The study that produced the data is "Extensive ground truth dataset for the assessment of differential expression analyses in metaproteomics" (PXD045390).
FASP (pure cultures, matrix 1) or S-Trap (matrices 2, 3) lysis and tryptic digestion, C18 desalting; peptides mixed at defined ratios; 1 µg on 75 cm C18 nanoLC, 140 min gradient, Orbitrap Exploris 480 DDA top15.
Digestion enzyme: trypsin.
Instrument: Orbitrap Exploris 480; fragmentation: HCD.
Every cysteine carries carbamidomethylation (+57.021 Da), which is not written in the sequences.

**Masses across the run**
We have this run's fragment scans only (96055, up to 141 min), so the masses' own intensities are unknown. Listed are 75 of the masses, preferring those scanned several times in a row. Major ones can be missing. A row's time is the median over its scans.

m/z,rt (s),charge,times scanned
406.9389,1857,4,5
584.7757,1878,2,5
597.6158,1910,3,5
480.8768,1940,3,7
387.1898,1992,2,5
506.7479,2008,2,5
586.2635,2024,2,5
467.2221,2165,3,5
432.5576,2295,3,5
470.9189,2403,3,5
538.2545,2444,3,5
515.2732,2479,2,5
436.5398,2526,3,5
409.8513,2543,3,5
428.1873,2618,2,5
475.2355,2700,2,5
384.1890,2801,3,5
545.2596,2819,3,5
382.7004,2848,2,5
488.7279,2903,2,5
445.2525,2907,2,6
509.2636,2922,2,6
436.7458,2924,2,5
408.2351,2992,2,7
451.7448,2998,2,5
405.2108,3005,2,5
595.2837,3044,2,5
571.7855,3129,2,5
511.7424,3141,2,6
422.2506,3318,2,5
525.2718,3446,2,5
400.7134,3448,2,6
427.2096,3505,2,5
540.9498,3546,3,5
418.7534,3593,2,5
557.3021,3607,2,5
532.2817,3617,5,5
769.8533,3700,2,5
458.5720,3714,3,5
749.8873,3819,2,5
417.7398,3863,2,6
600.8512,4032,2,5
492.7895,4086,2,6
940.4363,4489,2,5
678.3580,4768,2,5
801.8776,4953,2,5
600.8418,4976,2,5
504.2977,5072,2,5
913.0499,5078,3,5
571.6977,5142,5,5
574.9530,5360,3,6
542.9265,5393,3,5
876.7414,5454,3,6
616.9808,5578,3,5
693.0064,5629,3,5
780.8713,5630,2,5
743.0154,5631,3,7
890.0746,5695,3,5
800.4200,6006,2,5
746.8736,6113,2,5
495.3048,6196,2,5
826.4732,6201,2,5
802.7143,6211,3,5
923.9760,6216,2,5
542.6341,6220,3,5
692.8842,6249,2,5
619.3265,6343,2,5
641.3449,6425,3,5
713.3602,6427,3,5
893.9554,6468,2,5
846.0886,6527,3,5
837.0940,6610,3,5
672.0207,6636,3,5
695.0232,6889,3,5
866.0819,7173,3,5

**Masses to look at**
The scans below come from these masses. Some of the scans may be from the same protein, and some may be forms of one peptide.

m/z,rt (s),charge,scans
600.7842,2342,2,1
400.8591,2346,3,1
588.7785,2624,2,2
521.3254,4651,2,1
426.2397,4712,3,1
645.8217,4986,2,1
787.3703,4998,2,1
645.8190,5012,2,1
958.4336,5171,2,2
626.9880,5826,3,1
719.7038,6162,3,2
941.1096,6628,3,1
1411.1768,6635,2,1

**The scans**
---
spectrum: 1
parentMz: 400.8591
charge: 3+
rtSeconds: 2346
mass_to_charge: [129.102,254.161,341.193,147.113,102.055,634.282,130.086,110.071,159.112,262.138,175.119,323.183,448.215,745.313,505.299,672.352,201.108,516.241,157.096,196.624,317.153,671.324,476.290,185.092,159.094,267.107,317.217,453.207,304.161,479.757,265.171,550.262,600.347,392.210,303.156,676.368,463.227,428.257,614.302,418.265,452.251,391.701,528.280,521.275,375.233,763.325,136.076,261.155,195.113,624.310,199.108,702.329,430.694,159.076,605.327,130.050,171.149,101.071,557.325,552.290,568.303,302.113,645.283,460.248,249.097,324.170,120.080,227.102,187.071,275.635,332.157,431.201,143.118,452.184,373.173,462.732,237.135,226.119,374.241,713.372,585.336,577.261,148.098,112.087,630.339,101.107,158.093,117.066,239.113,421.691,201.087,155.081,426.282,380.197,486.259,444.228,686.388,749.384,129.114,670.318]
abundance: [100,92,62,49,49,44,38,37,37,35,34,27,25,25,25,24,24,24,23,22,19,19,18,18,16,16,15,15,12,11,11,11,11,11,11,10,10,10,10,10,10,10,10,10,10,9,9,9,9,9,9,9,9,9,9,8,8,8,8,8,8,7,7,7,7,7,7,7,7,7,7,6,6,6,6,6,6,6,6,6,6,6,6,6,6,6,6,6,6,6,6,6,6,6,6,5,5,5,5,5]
Best match: RPSPEGEWDK - 0.99
Annotation:
mz,ion
147.11,y1
262.14,y2
448.22,y3
577.26,y4
634.28,y5
763.33,y6
430.69,y7++
254.16,b2
341.19,b3
624.31,b6
129.10,y1-H2O
130.09,y1-NH3
745.31,y6-H2O
421.69,y7-H2O++
237.14,b2-NH3
323.18,b3-H2O
324.17,b3-NH3
550.26,b5-NH3
275.64,b5-NH3++
129.11,a1
101.11,K immonium
102.06,E immonium
112.09,R-NH3 immonium

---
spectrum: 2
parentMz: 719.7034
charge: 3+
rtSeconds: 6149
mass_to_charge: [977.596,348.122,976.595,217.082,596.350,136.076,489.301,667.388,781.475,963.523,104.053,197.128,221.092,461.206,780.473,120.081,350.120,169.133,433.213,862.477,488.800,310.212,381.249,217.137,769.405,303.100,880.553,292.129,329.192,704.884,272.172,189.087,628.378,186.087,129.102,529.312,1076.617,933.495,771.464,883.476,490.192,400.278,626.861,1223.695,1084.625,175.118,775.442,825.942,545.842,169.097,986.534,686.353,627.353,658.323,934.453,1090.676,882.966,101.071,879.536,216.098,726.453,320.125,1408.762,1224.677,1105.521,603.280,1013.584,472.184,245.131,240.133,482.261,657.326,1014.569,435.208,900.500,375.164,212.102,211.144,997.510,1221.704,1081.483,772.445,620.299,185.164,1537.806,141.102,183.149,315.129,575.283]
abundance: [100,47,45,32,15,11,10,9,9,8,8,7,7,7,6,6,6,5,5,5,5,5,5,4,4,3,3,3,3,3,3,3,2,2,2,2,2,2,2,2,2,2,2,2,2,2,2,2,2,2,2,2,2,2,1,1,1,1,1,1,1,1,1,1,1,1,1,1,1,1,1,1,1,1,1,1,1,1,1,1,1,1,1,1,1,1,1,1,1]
Best match: YGATNIEGQFITSFVEKPR - 0.99
Annotation:
mz,ion
175.12,y1
272.17,y2
529.31,y4
628.38,y5
775.44,y6
862.48,y7
963.52,y8
482.26,y8++
1076.62,y9
1223.70,y10
1408.76,y12
704.88,y12++
1537.81,y13
769.41,y13++
825.94,y14++
882.97,y15++
933.50,y16++
997.51,y18++
221.09,b2
292.13,b3
620.30,b6
1081.48,b10
375.16,b4-H2O
490.19,b5-NH3
603.28,b6-NH3
934.45,b17-H2O++
101.07,Q immonium
120.08,F immonium
136.08,Y immonium
883.48,y15++ iso1
Likely interfering peptide: SEMIPVIAPVAPGR (2+), giving b2 217.08, y3 329.19, b3 348.12, b4 461.21, y6 596.35, b6 657.33, y7 667.39, y8 780.47, y9 879.54, y10 976.60

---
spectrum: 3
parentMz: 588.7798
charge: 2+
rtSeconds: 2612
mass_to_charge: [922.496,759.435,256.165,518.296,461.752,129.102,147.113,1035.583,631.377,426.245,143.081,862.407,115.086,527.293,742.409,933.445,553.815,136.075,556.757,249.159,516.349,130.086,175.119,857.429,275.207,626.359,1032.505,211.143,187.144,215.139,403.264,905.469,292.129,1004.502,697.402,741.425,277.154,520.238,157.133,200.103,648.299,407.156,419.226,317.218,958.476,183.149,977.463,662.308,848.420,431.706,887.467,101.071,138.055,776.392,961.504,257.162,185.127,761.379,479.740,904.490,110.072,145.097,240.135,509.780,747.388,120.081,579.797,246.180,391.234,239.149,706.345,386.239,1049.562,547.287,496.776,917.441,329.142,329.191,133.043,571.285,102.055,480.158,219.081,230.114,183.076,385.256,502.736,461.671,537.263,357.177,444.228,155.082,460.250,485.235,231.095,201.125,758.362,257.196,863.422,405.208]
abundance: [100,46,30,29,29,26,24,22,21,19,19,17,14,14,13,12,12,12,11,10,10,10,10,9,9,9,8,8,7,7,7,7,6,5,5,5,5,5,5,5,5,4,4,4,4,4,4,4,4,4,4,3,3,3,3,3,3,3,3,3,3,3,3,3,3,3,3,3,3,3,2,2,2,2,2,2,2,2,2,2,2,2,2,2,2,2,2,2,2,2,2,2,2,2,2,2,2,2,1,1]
Best match: ATM[Oxidation]CAVTPPGR - 0.90
Annotation:
mz,ion
175.12,y1
329.19,y3
426.25,y4
527.29,y5
626.36,y6
697.40,y7
857.43,y8
502.74,y9++
480.16,b4
155.08,b2-H2O
145.10,a2
292.13,a3
133.04,C(cam) immonium
Likely interfering peptide: AAIYQDIQKK (2+), giving b2 143.08, y1 147.11, b3 256.17, y2 275.21, y3 403.26, b4 419.23, y4 516.35, b5 547.29, y5 631.38, y6 759.44, y7 922.50, y8 1035.58

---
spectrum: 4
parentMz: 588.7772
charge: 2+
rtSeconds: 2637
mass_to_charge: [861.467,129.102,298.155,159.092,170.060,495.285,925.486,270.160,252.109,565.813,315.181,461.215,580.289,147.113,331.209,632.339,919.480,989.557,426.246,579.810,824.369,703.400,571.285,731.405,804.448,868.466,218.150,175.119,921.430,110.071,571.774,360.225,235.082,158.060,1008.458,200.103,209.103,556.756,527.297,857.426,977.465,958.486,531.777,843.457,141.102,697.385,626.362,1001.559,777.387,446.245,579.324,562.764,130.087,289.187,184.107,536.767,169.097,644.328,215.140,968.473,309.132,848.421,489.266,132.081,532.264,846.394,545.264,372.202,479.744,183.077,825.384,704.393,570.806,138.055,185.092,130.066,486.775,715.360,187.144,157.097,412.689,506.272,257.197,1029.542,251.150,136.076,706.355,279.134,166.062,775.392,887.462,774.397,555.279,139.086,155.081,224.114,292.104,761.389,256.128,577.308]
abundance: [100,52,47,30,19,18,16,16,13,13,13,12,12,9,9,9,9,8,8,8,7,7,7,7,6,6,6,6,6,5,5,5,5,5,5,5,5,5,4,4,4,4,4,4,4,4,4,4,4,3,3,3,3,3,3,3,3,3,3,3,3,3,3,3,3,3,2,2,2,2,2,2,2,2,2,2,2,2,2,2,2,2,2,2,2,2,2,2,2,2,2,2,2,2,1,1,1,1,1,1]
Same precursor as scan 3 and at about the same time. Shared peaks include scan 3's y1, y4, y5, y6 and y8.
Best match: ATM[Oxidation]CAVTPPGR - 0.80
Annotation:
mz,ion
175.12,y1
426.25,y4
527.30,y5
626.36,y6
857.43,y8
155.08,b2-H2O
256.13,b3-CH4SO
Likely interfering peptide: WKGTLTEAAAK (2+), giving y1 147.11, y2 218.15, y3 289.19, b2 315.18, y4 360.23, b3 372.20, y5 489.27, y7 703.40, y8 804.45, y9 861.47, b8 887.46, y10 989.56, b10 1029.54

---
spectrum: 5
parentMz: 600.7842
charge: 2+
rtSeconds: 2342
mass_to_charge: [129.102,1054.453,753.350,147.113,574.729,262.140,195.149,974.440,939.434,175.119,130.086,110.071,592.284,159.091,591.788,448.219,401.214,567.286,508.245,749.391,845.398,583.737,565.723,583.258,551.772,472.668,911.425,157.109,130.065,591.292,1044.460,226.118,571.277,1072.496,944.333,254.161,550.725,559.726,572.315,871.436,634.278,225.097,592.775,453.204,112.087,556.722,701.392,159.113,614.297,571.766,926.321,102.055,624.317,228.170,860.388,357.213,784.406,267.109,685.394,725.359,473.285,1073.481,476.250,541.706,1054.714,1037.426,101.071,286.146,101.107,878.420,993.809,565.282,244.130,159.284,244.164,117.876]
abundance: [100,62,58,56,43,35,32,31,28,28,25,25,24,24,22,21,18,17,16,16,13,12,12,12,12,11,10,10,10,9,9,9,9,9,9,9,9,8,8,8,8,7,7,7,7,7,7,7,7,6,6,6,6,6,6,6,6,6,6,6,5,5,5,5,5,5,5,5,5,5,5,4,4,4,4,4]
Same neutral mass as scan 1, in a different charge state and at about the same time. Shared peaks include scan 1's b2, b6, y1, y2, y3 and y5.
Best match: RPSPEGEWDK - 0.99
Annotation:
mz,ion
147.11,y1
262.14,y2
448.22,y3
634.28,y5
860.39,y7
1044.46,y9
254.16,b2
567.29,b5
624.32,b6
753.35,b7
939.43,b8
1054.45,b9
129.10,y1-H2O
130.09,y1-NH3
244.13,y2-H2O
1037.43,b9-NH3
725.36,a7
591.79,parent-H2O++
101.11,K immonium
102.06,E immonium
112.09,R-NH3 immonium
159.09,W immonium

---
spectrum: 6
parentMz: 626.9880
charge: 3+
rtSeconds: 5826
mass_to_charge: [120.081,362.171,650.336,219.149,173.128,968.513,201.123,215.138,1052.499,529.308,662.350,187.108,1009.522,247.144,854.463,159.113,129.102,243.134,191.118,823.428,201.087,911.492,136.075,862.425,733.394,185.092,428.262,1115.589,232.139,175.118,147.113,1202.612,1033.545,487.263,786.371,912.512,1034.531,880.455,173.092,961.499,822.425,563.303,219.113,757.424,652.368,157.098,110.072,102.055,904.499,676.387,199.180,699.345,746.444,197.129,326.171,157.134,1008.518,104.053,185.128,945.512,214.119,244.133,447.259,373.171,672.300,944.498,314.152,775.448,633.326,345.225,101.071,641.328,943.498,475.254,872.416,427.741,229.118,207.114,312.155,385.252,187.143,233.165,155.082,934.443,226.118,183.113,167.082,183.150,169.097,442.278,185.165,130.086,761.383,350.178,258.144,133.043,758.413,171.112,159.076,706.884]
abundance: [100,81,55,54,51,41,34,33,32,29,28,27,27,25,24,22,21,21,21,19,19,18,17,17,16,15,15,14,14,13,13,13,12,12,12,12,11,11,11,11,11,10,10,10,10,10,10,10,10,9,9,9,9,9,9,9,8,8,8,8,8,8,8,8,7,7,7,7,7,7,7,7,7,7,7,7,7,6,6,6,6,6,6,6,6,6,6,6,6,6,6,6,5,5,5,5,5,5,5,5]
Best match: unidentified

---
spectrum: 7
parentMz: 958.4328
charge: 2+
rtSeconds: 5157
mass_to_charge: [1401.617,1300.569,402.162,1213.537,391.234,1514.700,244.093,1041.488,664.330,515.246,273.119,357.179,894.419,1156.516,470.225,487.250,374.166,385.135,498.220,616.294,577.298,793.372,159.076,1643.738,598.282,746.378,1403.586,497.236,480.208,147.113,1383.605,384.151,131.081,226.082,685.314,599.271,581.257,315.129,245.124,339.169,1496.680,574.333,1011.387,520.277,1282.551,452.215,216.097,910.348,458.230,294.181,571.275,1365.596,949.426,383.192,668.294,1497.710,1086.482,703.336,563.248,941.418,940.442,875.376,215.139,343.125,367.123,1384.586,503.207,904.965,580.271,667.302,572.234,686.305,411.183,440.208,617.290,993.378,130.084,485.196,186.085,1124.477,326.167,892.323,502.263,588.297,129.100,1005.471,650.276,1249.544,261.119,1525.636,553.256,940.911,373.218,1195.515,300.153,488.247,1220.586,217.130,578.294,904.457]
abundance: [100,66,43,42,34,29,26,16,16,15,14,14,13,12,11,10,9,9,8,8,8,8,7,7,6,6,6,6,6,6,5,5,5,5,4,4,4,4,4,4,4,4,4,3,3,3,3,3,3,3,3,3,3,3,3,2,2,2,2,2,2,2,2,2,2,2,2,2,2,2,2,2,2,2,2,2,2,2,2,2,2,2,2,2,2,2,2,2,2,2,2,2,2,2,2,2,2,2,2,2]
Best match: SANELTSGDFTESGEPFK - 0.99
Annotation:
mz,ion
147.11,y1
294.18,y2
391.23,y3
520.28,y4
577.30,y5
664.33,y6
793.37,y7
894.42,y8
1041.49,y9
1156.52,y10
1213.54,y11
1300.57,y12
1401.62,y13
1514.70,y14
1643.74,y15
159.08,b2
273.12,b3
402.16,b4
515.25,b5
616.29,b6
875.38,b9
1525.64,b15
130.08,y1-NH3
502.26,y4-H2O
1282.55,y12-H2O
1383.61,y13-H2O
1384.59,y13-NH3
1496.68,y14-H2O
384.15,b4-H2O
385.14,b4-NH3
497.24,b5-H2O
498.22,b5-NH3
598.28,b6-H2O
599.27,b6-NH3
685.31,b7-H2O
686.31,b7-NH3
131.08,a2
245.12,a3
374.17,a4
487.25,a5
588.30,a6
949.43,parent-H2O++
215.14,int. LT
216.10,int. NE-CO
226.08,int. NE-H2O
244.09,int. NE
315.13,int. ANE
357.18,int. NEL

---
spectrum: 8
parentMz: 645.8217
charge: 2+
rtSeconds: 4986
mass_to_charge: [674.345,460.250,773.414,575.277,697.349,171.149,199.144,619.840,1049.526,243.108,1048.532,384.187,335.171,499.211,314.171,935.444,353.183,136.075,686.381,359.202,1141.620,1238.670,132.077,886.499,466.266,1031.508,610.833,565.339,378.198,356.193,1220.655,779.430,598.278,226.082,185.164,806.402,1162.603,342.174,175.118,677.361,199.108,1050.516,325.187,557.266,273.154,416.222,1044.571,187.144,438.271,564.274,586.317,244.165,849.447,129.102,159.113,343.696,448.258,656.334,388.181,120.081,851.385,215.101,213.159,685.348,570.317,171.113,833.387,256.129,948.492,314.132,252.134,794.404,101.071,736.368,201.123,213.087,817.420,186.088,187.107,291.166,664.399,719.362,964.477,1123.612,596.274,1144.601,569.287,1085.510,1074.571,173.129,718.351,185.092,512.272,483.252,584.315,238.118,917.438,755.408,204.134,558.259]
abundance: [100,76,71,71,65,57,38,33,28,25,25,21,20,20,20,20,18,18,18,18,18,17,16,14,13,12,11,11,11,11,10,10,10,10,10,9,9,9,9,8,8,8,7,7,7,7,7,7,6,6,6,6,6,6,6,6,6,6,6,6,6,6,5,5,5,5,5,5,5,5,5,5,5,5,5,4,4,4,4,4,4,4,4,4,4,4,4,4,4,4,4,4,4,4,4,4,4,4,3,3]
Best match: NQLEELWSSGK - 0.90
Annotation:
mz,ion
204.13,y2
291.17,y3
378.20,y4
564.27,y5
677.36,y6
806.40,y7
935.44,y8
1048.53,y9
243.11,b2
356.19,b3
129.10,y1-H2O
187.11,y2-NH3
273.15,y3-H2O
917.44,y8-H2O
1031.51,y9-NH3
226.08,b2-NH3
101.07,Q immonium
Likely interfering peptide: VVDPTGQPPGTIVVDTPSR (3+), giving y1 175.12, b2 199.14, b3 314.17, y3 359.20, y4 460.25, b5 512.27, b6 569.29, y5 575.28, y6 674.35, b7 697.35, y7 773.41, b8 794.40, y8 886.50, y10 1044.57, b11 1049.53, y11 1141.62, b12 1162.60, y12 1238.67

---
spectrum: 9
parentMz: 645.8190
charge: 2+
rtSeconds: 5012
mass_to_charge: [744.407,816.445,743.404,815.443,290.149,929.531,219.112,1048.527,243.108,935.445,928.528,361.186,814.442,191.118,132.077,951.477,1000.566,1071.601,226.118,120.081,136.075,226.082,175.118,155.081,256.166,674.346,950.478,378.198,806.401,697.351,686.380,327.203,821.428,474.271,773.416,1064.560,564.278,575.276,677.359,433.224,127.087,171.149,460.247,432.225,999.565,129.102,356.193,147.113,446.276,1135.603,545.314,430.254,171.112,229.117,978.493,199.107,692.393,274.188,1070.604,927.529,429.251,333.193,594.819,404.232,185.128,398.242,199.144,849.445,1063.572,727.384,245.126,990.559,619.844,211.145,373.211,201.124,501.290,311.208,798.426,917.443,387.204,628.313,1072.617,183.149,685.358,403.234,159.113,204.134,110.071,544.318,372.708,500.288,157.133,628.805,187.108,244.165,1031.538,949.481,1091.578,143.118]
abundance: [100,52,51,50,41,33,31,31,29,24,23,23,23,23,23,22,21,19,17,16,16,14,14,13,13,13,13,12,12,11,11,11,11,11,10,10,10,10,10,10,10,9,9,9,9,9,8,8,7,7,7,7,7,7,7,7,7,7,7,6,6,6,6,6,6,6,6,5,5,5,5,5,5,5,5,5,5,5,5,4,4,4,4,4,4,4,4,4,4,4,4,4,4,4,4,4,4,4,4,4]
The same precursor as scan 8 and at about the same time. Shared peaks include that scan's b3, y2, y4, y5, y6, y7, y8 and y9.
Best match: NQLEELWSSGK - 0.90
Annotation:
mz,ion
147.11,y1
204.13,y2
378.20,y4
564.28,y5
677.36,y6
806.40,y7
935.45,y8
1048.53,y9
243.11,b2
356.19,b3
129.10,y1-H2O
187.11,y2-NH3
917.44,y8-H2O
226.08,b2-NH3
Likely interfering peptide: AFAALAPSGVEVR (2+), giving y1 175.12, b2 219.11, y2 274.19, b3 290.15, b4 361.19, b5 474.27, y7 743.40, y8 814.44, y9 927.53

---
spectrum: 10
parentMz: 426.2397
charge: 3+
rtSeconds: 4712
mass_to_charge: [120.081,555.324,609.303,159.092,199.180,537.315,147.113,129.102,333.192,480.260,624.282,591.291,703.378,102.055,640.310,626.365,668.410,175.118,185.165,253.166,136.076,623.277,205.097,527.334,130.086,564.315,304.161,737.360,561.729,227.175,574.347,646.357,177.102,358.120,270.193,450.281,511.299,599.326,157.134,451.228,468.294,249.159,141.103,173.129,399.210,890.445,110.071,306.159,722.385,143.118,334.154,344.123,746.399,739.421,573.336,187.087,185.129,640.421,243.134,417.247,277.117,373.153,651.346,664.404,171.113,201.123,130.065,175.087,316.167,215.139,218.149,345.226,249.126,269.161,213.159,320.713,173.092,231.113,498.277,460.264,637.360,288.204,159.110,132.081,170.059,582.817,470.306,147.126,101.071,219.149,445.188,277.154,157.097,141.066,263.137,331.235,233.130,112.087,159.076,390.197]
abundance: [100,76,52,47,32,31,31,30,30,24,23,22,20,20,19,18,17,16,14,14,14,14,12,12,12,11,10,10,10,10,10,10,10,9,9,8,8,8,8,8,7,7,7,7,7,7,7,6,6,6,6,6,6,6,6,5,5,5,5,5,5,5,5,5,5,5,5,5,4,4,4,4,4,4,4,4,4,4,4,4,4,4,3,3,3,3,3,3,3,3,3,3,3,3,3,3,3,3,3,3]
Best match: IRPTSIEFWK - 0.99
Annotation:
mz,ion
147.11,y1
333.19,y2
480.26,y3
609.30,y4
722.39,y5
304.16,y7+++
270.19,b2
468.29,b4
555.32,b5
668.41,b6
129.10,y1-H2O
130.09,y1-NH3
316.17,y2-NH3
591.29,y4-H2O
253.17,b2-NH3
175.12,b3-H2O++
450.28,b4-H2O
537.32,b5-H2O
269.16,b5-H2O++
527.33,a5
173.13,int. SI-CO
201.12,int. SI
215.14,int. IE-CO
243.13,int. IE
249.13,int. EF-CO
277.12,int. EF
306.16,int. FW-CO
334.15,int. FW
102.06,E immonium
112.09,R-NH3 immonium
120.08,F immonium
159.09,W immonium

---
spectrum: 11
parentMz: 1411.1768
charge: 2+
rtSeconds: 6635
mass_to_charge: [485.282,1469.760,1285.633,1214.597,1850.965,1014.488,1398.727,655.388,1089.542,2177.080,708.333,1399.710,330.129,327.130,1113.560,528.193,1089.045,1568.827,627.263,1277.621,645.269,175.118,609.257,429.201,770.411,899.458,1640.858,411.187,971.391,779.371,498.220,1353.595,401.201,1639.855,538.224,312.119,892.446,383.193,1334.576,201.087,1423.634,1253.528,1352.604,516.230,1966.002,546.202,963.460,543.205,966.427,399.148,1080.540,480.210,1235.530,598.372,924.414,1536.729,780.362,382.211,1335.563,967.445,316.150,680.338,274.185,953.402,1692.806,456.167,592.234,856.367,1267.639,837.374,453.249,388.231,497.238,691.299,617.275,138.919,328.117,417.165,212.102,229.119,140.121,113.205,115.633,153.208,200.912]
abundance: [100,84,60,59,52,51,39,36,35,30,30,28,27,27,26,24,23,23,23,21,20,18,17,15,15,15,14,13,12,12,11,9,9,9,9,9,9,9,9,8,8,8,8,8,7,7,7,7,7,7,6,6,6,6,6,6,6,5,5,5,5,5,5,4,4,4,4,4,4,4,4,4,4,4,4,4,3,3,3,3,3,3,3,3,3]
Best match: EAEVSEPNDPNAVALATVDEDGLPNVR - 0.99
Annotation:
mz,ion
175.12,y1
274.19,y2
388.23,y3
485.28,y4
598.37,y5
655.39,y6
770.41,y7
899.46,y8
1014.49,y9
1113.56,y10
1214.60,y11
1285.63,y12
1398.73,y13
1469.76,y14
1568.83,y15
1639.86,y16
1850.97,y18
1966.00,y19
2177.08,y21
1089.05,y21++
201.09,b2
330.13,b3
429.20,b4
516.23,b5
645.27,b6
856.37,b8
971.39,b9
1253.53,b12
1352.60,b13
1423.63,b14
1536.73,b15
1267.64,y12-H2O
1080.54,y21-NH3++
312.12,b3-H2O
411.19,b4-H2O
498.22,b5-H2O
627.26,b6-H2O
953.40,b9-H2O
1235.53,b12-H2O
1334.58,b13-H2O
1335.56,b13-NH3
401.20,a4
617.28,a6
212.10,int. PN
229.12,int. EV
316.15,int. EVS
327.13,int. PND
382.21,int. PNAV
383.19,int. DGLP
538.22,int. PNDPN
1089.54,y21++ iso1
1640.86,y16 iso1

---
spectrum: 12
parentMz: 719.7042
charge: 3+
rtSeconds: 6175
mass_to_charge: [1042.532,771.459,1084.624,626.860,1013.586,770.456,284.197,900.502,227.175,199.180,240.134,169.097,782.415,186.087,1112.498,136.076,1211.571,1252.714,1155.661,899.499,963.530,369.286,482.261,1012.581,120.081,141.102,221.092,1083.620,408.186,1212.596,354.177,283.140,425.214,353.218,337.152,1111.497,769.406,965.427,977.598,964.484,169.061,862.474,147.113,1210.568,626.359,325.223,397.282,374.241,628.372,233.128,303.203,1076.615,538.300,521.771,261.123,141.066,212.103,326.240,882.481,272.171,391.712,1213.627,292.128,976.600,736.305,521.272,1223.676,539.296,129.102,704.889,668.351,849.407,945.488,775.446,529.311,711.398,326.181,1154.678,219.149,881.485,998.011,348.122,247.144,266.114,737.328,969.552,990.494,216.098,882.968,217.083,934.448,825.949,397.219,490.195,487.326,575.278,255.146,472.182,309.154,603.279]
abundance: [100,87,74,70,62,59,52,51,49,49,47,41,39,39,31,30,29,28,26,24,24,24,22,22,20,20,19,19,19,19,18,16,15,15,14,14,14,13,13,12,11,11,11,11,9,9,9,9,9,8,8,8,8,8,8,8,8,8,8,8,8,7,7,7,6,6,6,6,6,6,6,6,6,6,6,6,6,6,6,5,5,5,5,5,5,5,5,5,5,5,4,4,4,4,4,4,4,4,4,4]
Same precursor as scan 2 and at about the same time. Shared peaks include scan 2's y8, y8++, y9, y10, y12++, y13++, y14++ and y15++.
Best match: YGATNIEGQFITSFVEKPR - 0.90
Annotation:
mz,ion
272.17,y2
529.31,y4
628.37,y5
775.45,y6
862.47,y7
963.53,y8
482.26,y8++
1076.62,y9
1223.68,y10
704.89,y12++
769.41,y13++
825.95,y14++
882.97,y15++
221.09,b2
292.13,b3
255.15,y2-NH3
490.20,b5-NH3
603.28,b6-NH3
934.45,b17-H2O++
120.08,F immonium
136.08,Y immonium
Likely interfering peptide: ANPAALEPWLAGVK (2+), giving y1 147.11, b2 186.09, b3 283.14, y3 303.20, b4 354.18, y4 374.24, b5 425.21, y5 487.33, b6 538.30, y7 770.46, y8 899.50, y9 1012.58, y10 1083.62

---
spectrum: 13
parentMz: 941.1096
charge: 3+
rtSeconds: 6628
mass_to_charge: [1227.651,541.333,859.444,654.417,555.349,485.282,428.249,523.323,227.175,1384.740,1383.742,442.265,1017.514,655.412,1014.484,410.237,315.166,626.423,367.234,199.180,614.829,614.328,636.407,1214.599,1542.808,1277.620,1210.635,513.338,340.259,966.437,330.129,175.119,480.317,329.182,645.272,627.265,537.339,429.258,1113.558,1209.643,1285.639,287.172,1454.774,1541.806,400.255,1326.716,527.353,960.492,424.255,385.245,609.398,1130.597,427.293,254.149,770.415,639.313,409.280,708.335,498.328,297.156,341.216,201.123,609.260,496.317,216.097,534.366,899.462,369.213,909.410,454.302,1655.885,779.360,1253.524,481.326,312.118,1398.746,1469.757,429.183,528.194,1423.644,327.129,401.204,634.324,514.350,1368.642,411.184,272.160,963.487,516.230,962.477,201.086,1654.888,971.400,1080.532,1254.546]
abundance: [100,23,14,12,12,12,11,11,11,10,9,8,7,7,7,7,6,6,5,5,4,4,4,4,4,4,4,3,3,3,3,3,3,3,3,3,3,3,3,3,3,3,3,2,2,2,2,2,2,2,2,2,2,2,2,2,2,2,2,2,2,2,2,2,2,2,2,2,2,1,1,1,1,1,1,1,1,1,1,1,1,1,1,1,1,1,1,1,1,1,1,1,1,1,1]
The same neutral mass as scan 11, at another charge and at about the same time. Shared peaks include that scan's y4, y7, y8, y9, y10, y11, y12 and y14.
Best match: EAEVSEPNDPNAVALATVDEDGLPNVR - 0.90
Annotation:
mz,ion
175.12,y1
485.28,y4
770.42,y7
899.46,y8
1014.48,y9
1113.56,y10
1214.60,y11
1285.64,y12
1469.76,y14
201.09,b2
330.13,b3
516.23,b5
645.27,b6
971.40,b9
1253.52,b12
1423.64,b14
634.32,y12-H2O++
1080.53,y21-NH3++
312.12,b3-H2O
411.18,b4-H2O
627.27,b6-H2O
Likely interfering peptide: IIISAGVPLGTPGATNMIR (2+), giving b2 227.18, b3 340.26, b4 427.29, b5 498.33, b6 555.35, b7 654.42, y8 859.44, y9 960.49, y10 1017.51, y11 1130.60, y12 1227.65, y13 1326.72, y14 1383.74, y15 1454.77, y16 1541.81, y17 1654.89

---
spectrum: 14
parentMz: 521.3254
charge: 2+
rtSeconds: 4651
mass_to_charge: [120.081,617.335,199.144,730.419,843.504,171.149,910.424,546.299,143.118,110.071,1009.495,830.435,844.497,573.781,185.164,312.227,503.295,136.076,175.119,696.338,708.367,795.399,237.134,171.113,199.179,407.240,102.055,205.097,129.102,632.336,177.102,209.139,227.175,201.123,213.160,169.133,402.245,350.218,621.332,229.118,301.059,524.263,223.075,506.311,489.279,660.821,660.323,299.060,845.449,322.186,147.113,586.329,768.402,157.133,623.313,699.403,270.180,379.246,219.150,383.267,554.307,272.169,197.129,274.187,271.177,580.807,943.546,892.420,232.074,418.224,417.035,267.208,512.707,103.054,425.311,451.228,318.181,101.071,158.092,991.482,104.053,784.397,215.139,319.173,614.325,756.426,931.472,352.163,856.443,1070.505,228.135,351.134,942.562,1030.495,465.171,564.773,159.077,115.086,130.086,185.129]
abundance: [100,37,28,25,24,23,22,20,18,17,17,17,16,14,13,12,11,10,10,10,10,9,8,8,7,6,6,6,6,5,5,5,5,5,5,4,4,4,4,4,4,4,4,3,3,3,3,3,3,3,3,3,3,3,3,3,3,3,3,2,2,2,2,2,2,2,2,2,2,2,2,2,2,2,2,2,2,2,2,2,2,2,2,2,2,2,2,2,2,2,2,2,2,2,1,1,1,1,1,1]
Best match: VVILAGGLGSR - 0.99
Annotation:
mz,ion
175.12,y1
319.17,y3
489.28,y5
546.30,y6
617.34,y7
730.42,y8
843.50,y9
199.14,b2
312.23,b3
425.31,b4
158.09,y1-NH3
171.15,a2
228.14,int. GGL
Likely interfering peptide: FGLVHVDYETQVR (3+), giving b2 205.10, y2 274.19, b3 318.18, y3 402.25, y4 503.30, b5 554.31, y5 632.34, b7 768.40, y6 795.40, y7 910.42, b8 931.47, y8 1009.50

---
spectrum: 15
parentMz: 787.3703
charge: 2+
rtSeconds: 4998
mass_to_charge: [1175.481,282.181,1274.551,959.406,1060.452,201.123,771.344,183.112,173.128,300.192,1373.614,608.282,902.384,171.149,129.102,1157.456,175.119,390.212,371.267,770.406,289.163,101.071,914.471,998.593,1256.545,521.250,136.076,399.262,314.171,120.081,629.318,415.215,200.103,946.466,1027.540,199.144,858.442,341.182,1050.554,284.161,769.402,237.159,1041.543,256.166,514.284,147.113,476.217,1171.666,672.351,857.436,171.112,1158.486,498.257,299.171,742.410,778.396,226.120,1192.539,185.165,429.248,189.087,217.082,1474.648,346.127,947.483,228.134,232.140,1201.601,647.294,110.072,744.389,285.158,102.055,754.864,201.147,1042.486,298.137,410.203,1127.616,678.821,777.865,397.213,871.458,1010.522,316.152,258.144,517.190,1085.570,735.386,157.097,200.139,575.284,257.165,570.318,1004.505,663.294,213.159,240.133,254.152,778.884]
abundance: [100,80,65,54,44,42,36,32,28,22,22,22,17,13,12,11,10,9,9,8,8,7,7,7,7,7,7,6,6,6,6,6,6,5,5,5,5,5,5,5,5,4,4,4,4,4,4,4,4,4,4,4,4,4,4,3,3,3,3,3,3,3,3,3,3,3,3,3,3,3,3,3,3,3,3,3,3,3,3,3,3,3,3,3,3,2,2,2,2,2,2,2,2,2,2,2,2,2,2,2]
Best match: VTVVDTGMYSMTGGR - 0.99
Annotation:
mz,ion
175.12,y1
232.14,y2
289.16,y3
390.21,y4
521.25,y5
608.28,y6
771.34,y7
902.38,y8
959.41,y9
1060.45,y10
1175.48,y11
1274.55,y12
1373.61,y13
201.12,b2
300.19,b3
399.26,b4
514.28,b5
672.35,b7
1256.55,y12-H2O
183.11,b2-H2O
282.18,b3-H2O
173.13,a2
371.27,a4
171.15,int. VV-CO
189.09,int. DT-CO
199.14,int. VV
217.08,int. DT
298.14,int. VDT-H2O
314.17,int. VVD
316.15,int. VDT
136.08,Y immonium

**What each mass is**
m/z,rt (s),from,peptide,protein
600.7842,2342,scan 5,RPSPEGEWDK,pdxH
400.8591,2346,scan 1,RPSPEGEWDK,pdxH
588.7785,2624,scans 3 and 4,ATM[Oxidation]CAVTPPGR,ddhA
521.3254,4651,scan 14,VVILAGGLGSR,ddhA
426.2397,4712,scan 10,IRPTSIEFWK,pdxH
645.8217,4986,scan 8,NQLEELWSSGK,ddhA
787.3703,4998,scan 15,VTVVDTGMYSMTGGR,ddhA
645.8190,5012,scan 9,NQLEELWSSGK,ddhA
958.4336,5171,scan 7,SANELTSGDFTESGEPFK,pdxH
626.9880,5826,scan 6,unknown,-
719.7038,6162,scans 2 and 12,YGATNIEGQFITSFVEKPR,ddhA
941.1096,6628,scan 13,EAEVSEPNDPNAVALATVDEDGLPNVR,pdxH
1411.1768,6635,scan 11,EAEVSEPNDPNAVALATVDEDGLPNVR,pdxH

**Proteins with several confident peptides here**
- Scans 1, 5, 7, 10, 11 and 13: 4 peptides of Pyridoxine/pyridoxamine 5'-phosphate oxidase (pdxH, Q1MKJ4, Rhizobium johnstonii). These scans cover residues 2-19, 27-53, 169-178 and 192-201 of its 206 residues.
- Scans 2, 3, 8, 9, 12, 14 and 15: 5 peptides of Glucose-1-phosphate cytidylyltransferase (ddhA, Q1MMR6, Rhizobium johnstonii). These scans cover residues 3-13, 95-109, 150-179 and 240-250 of its 257 residues. Scan 4 may belong here too.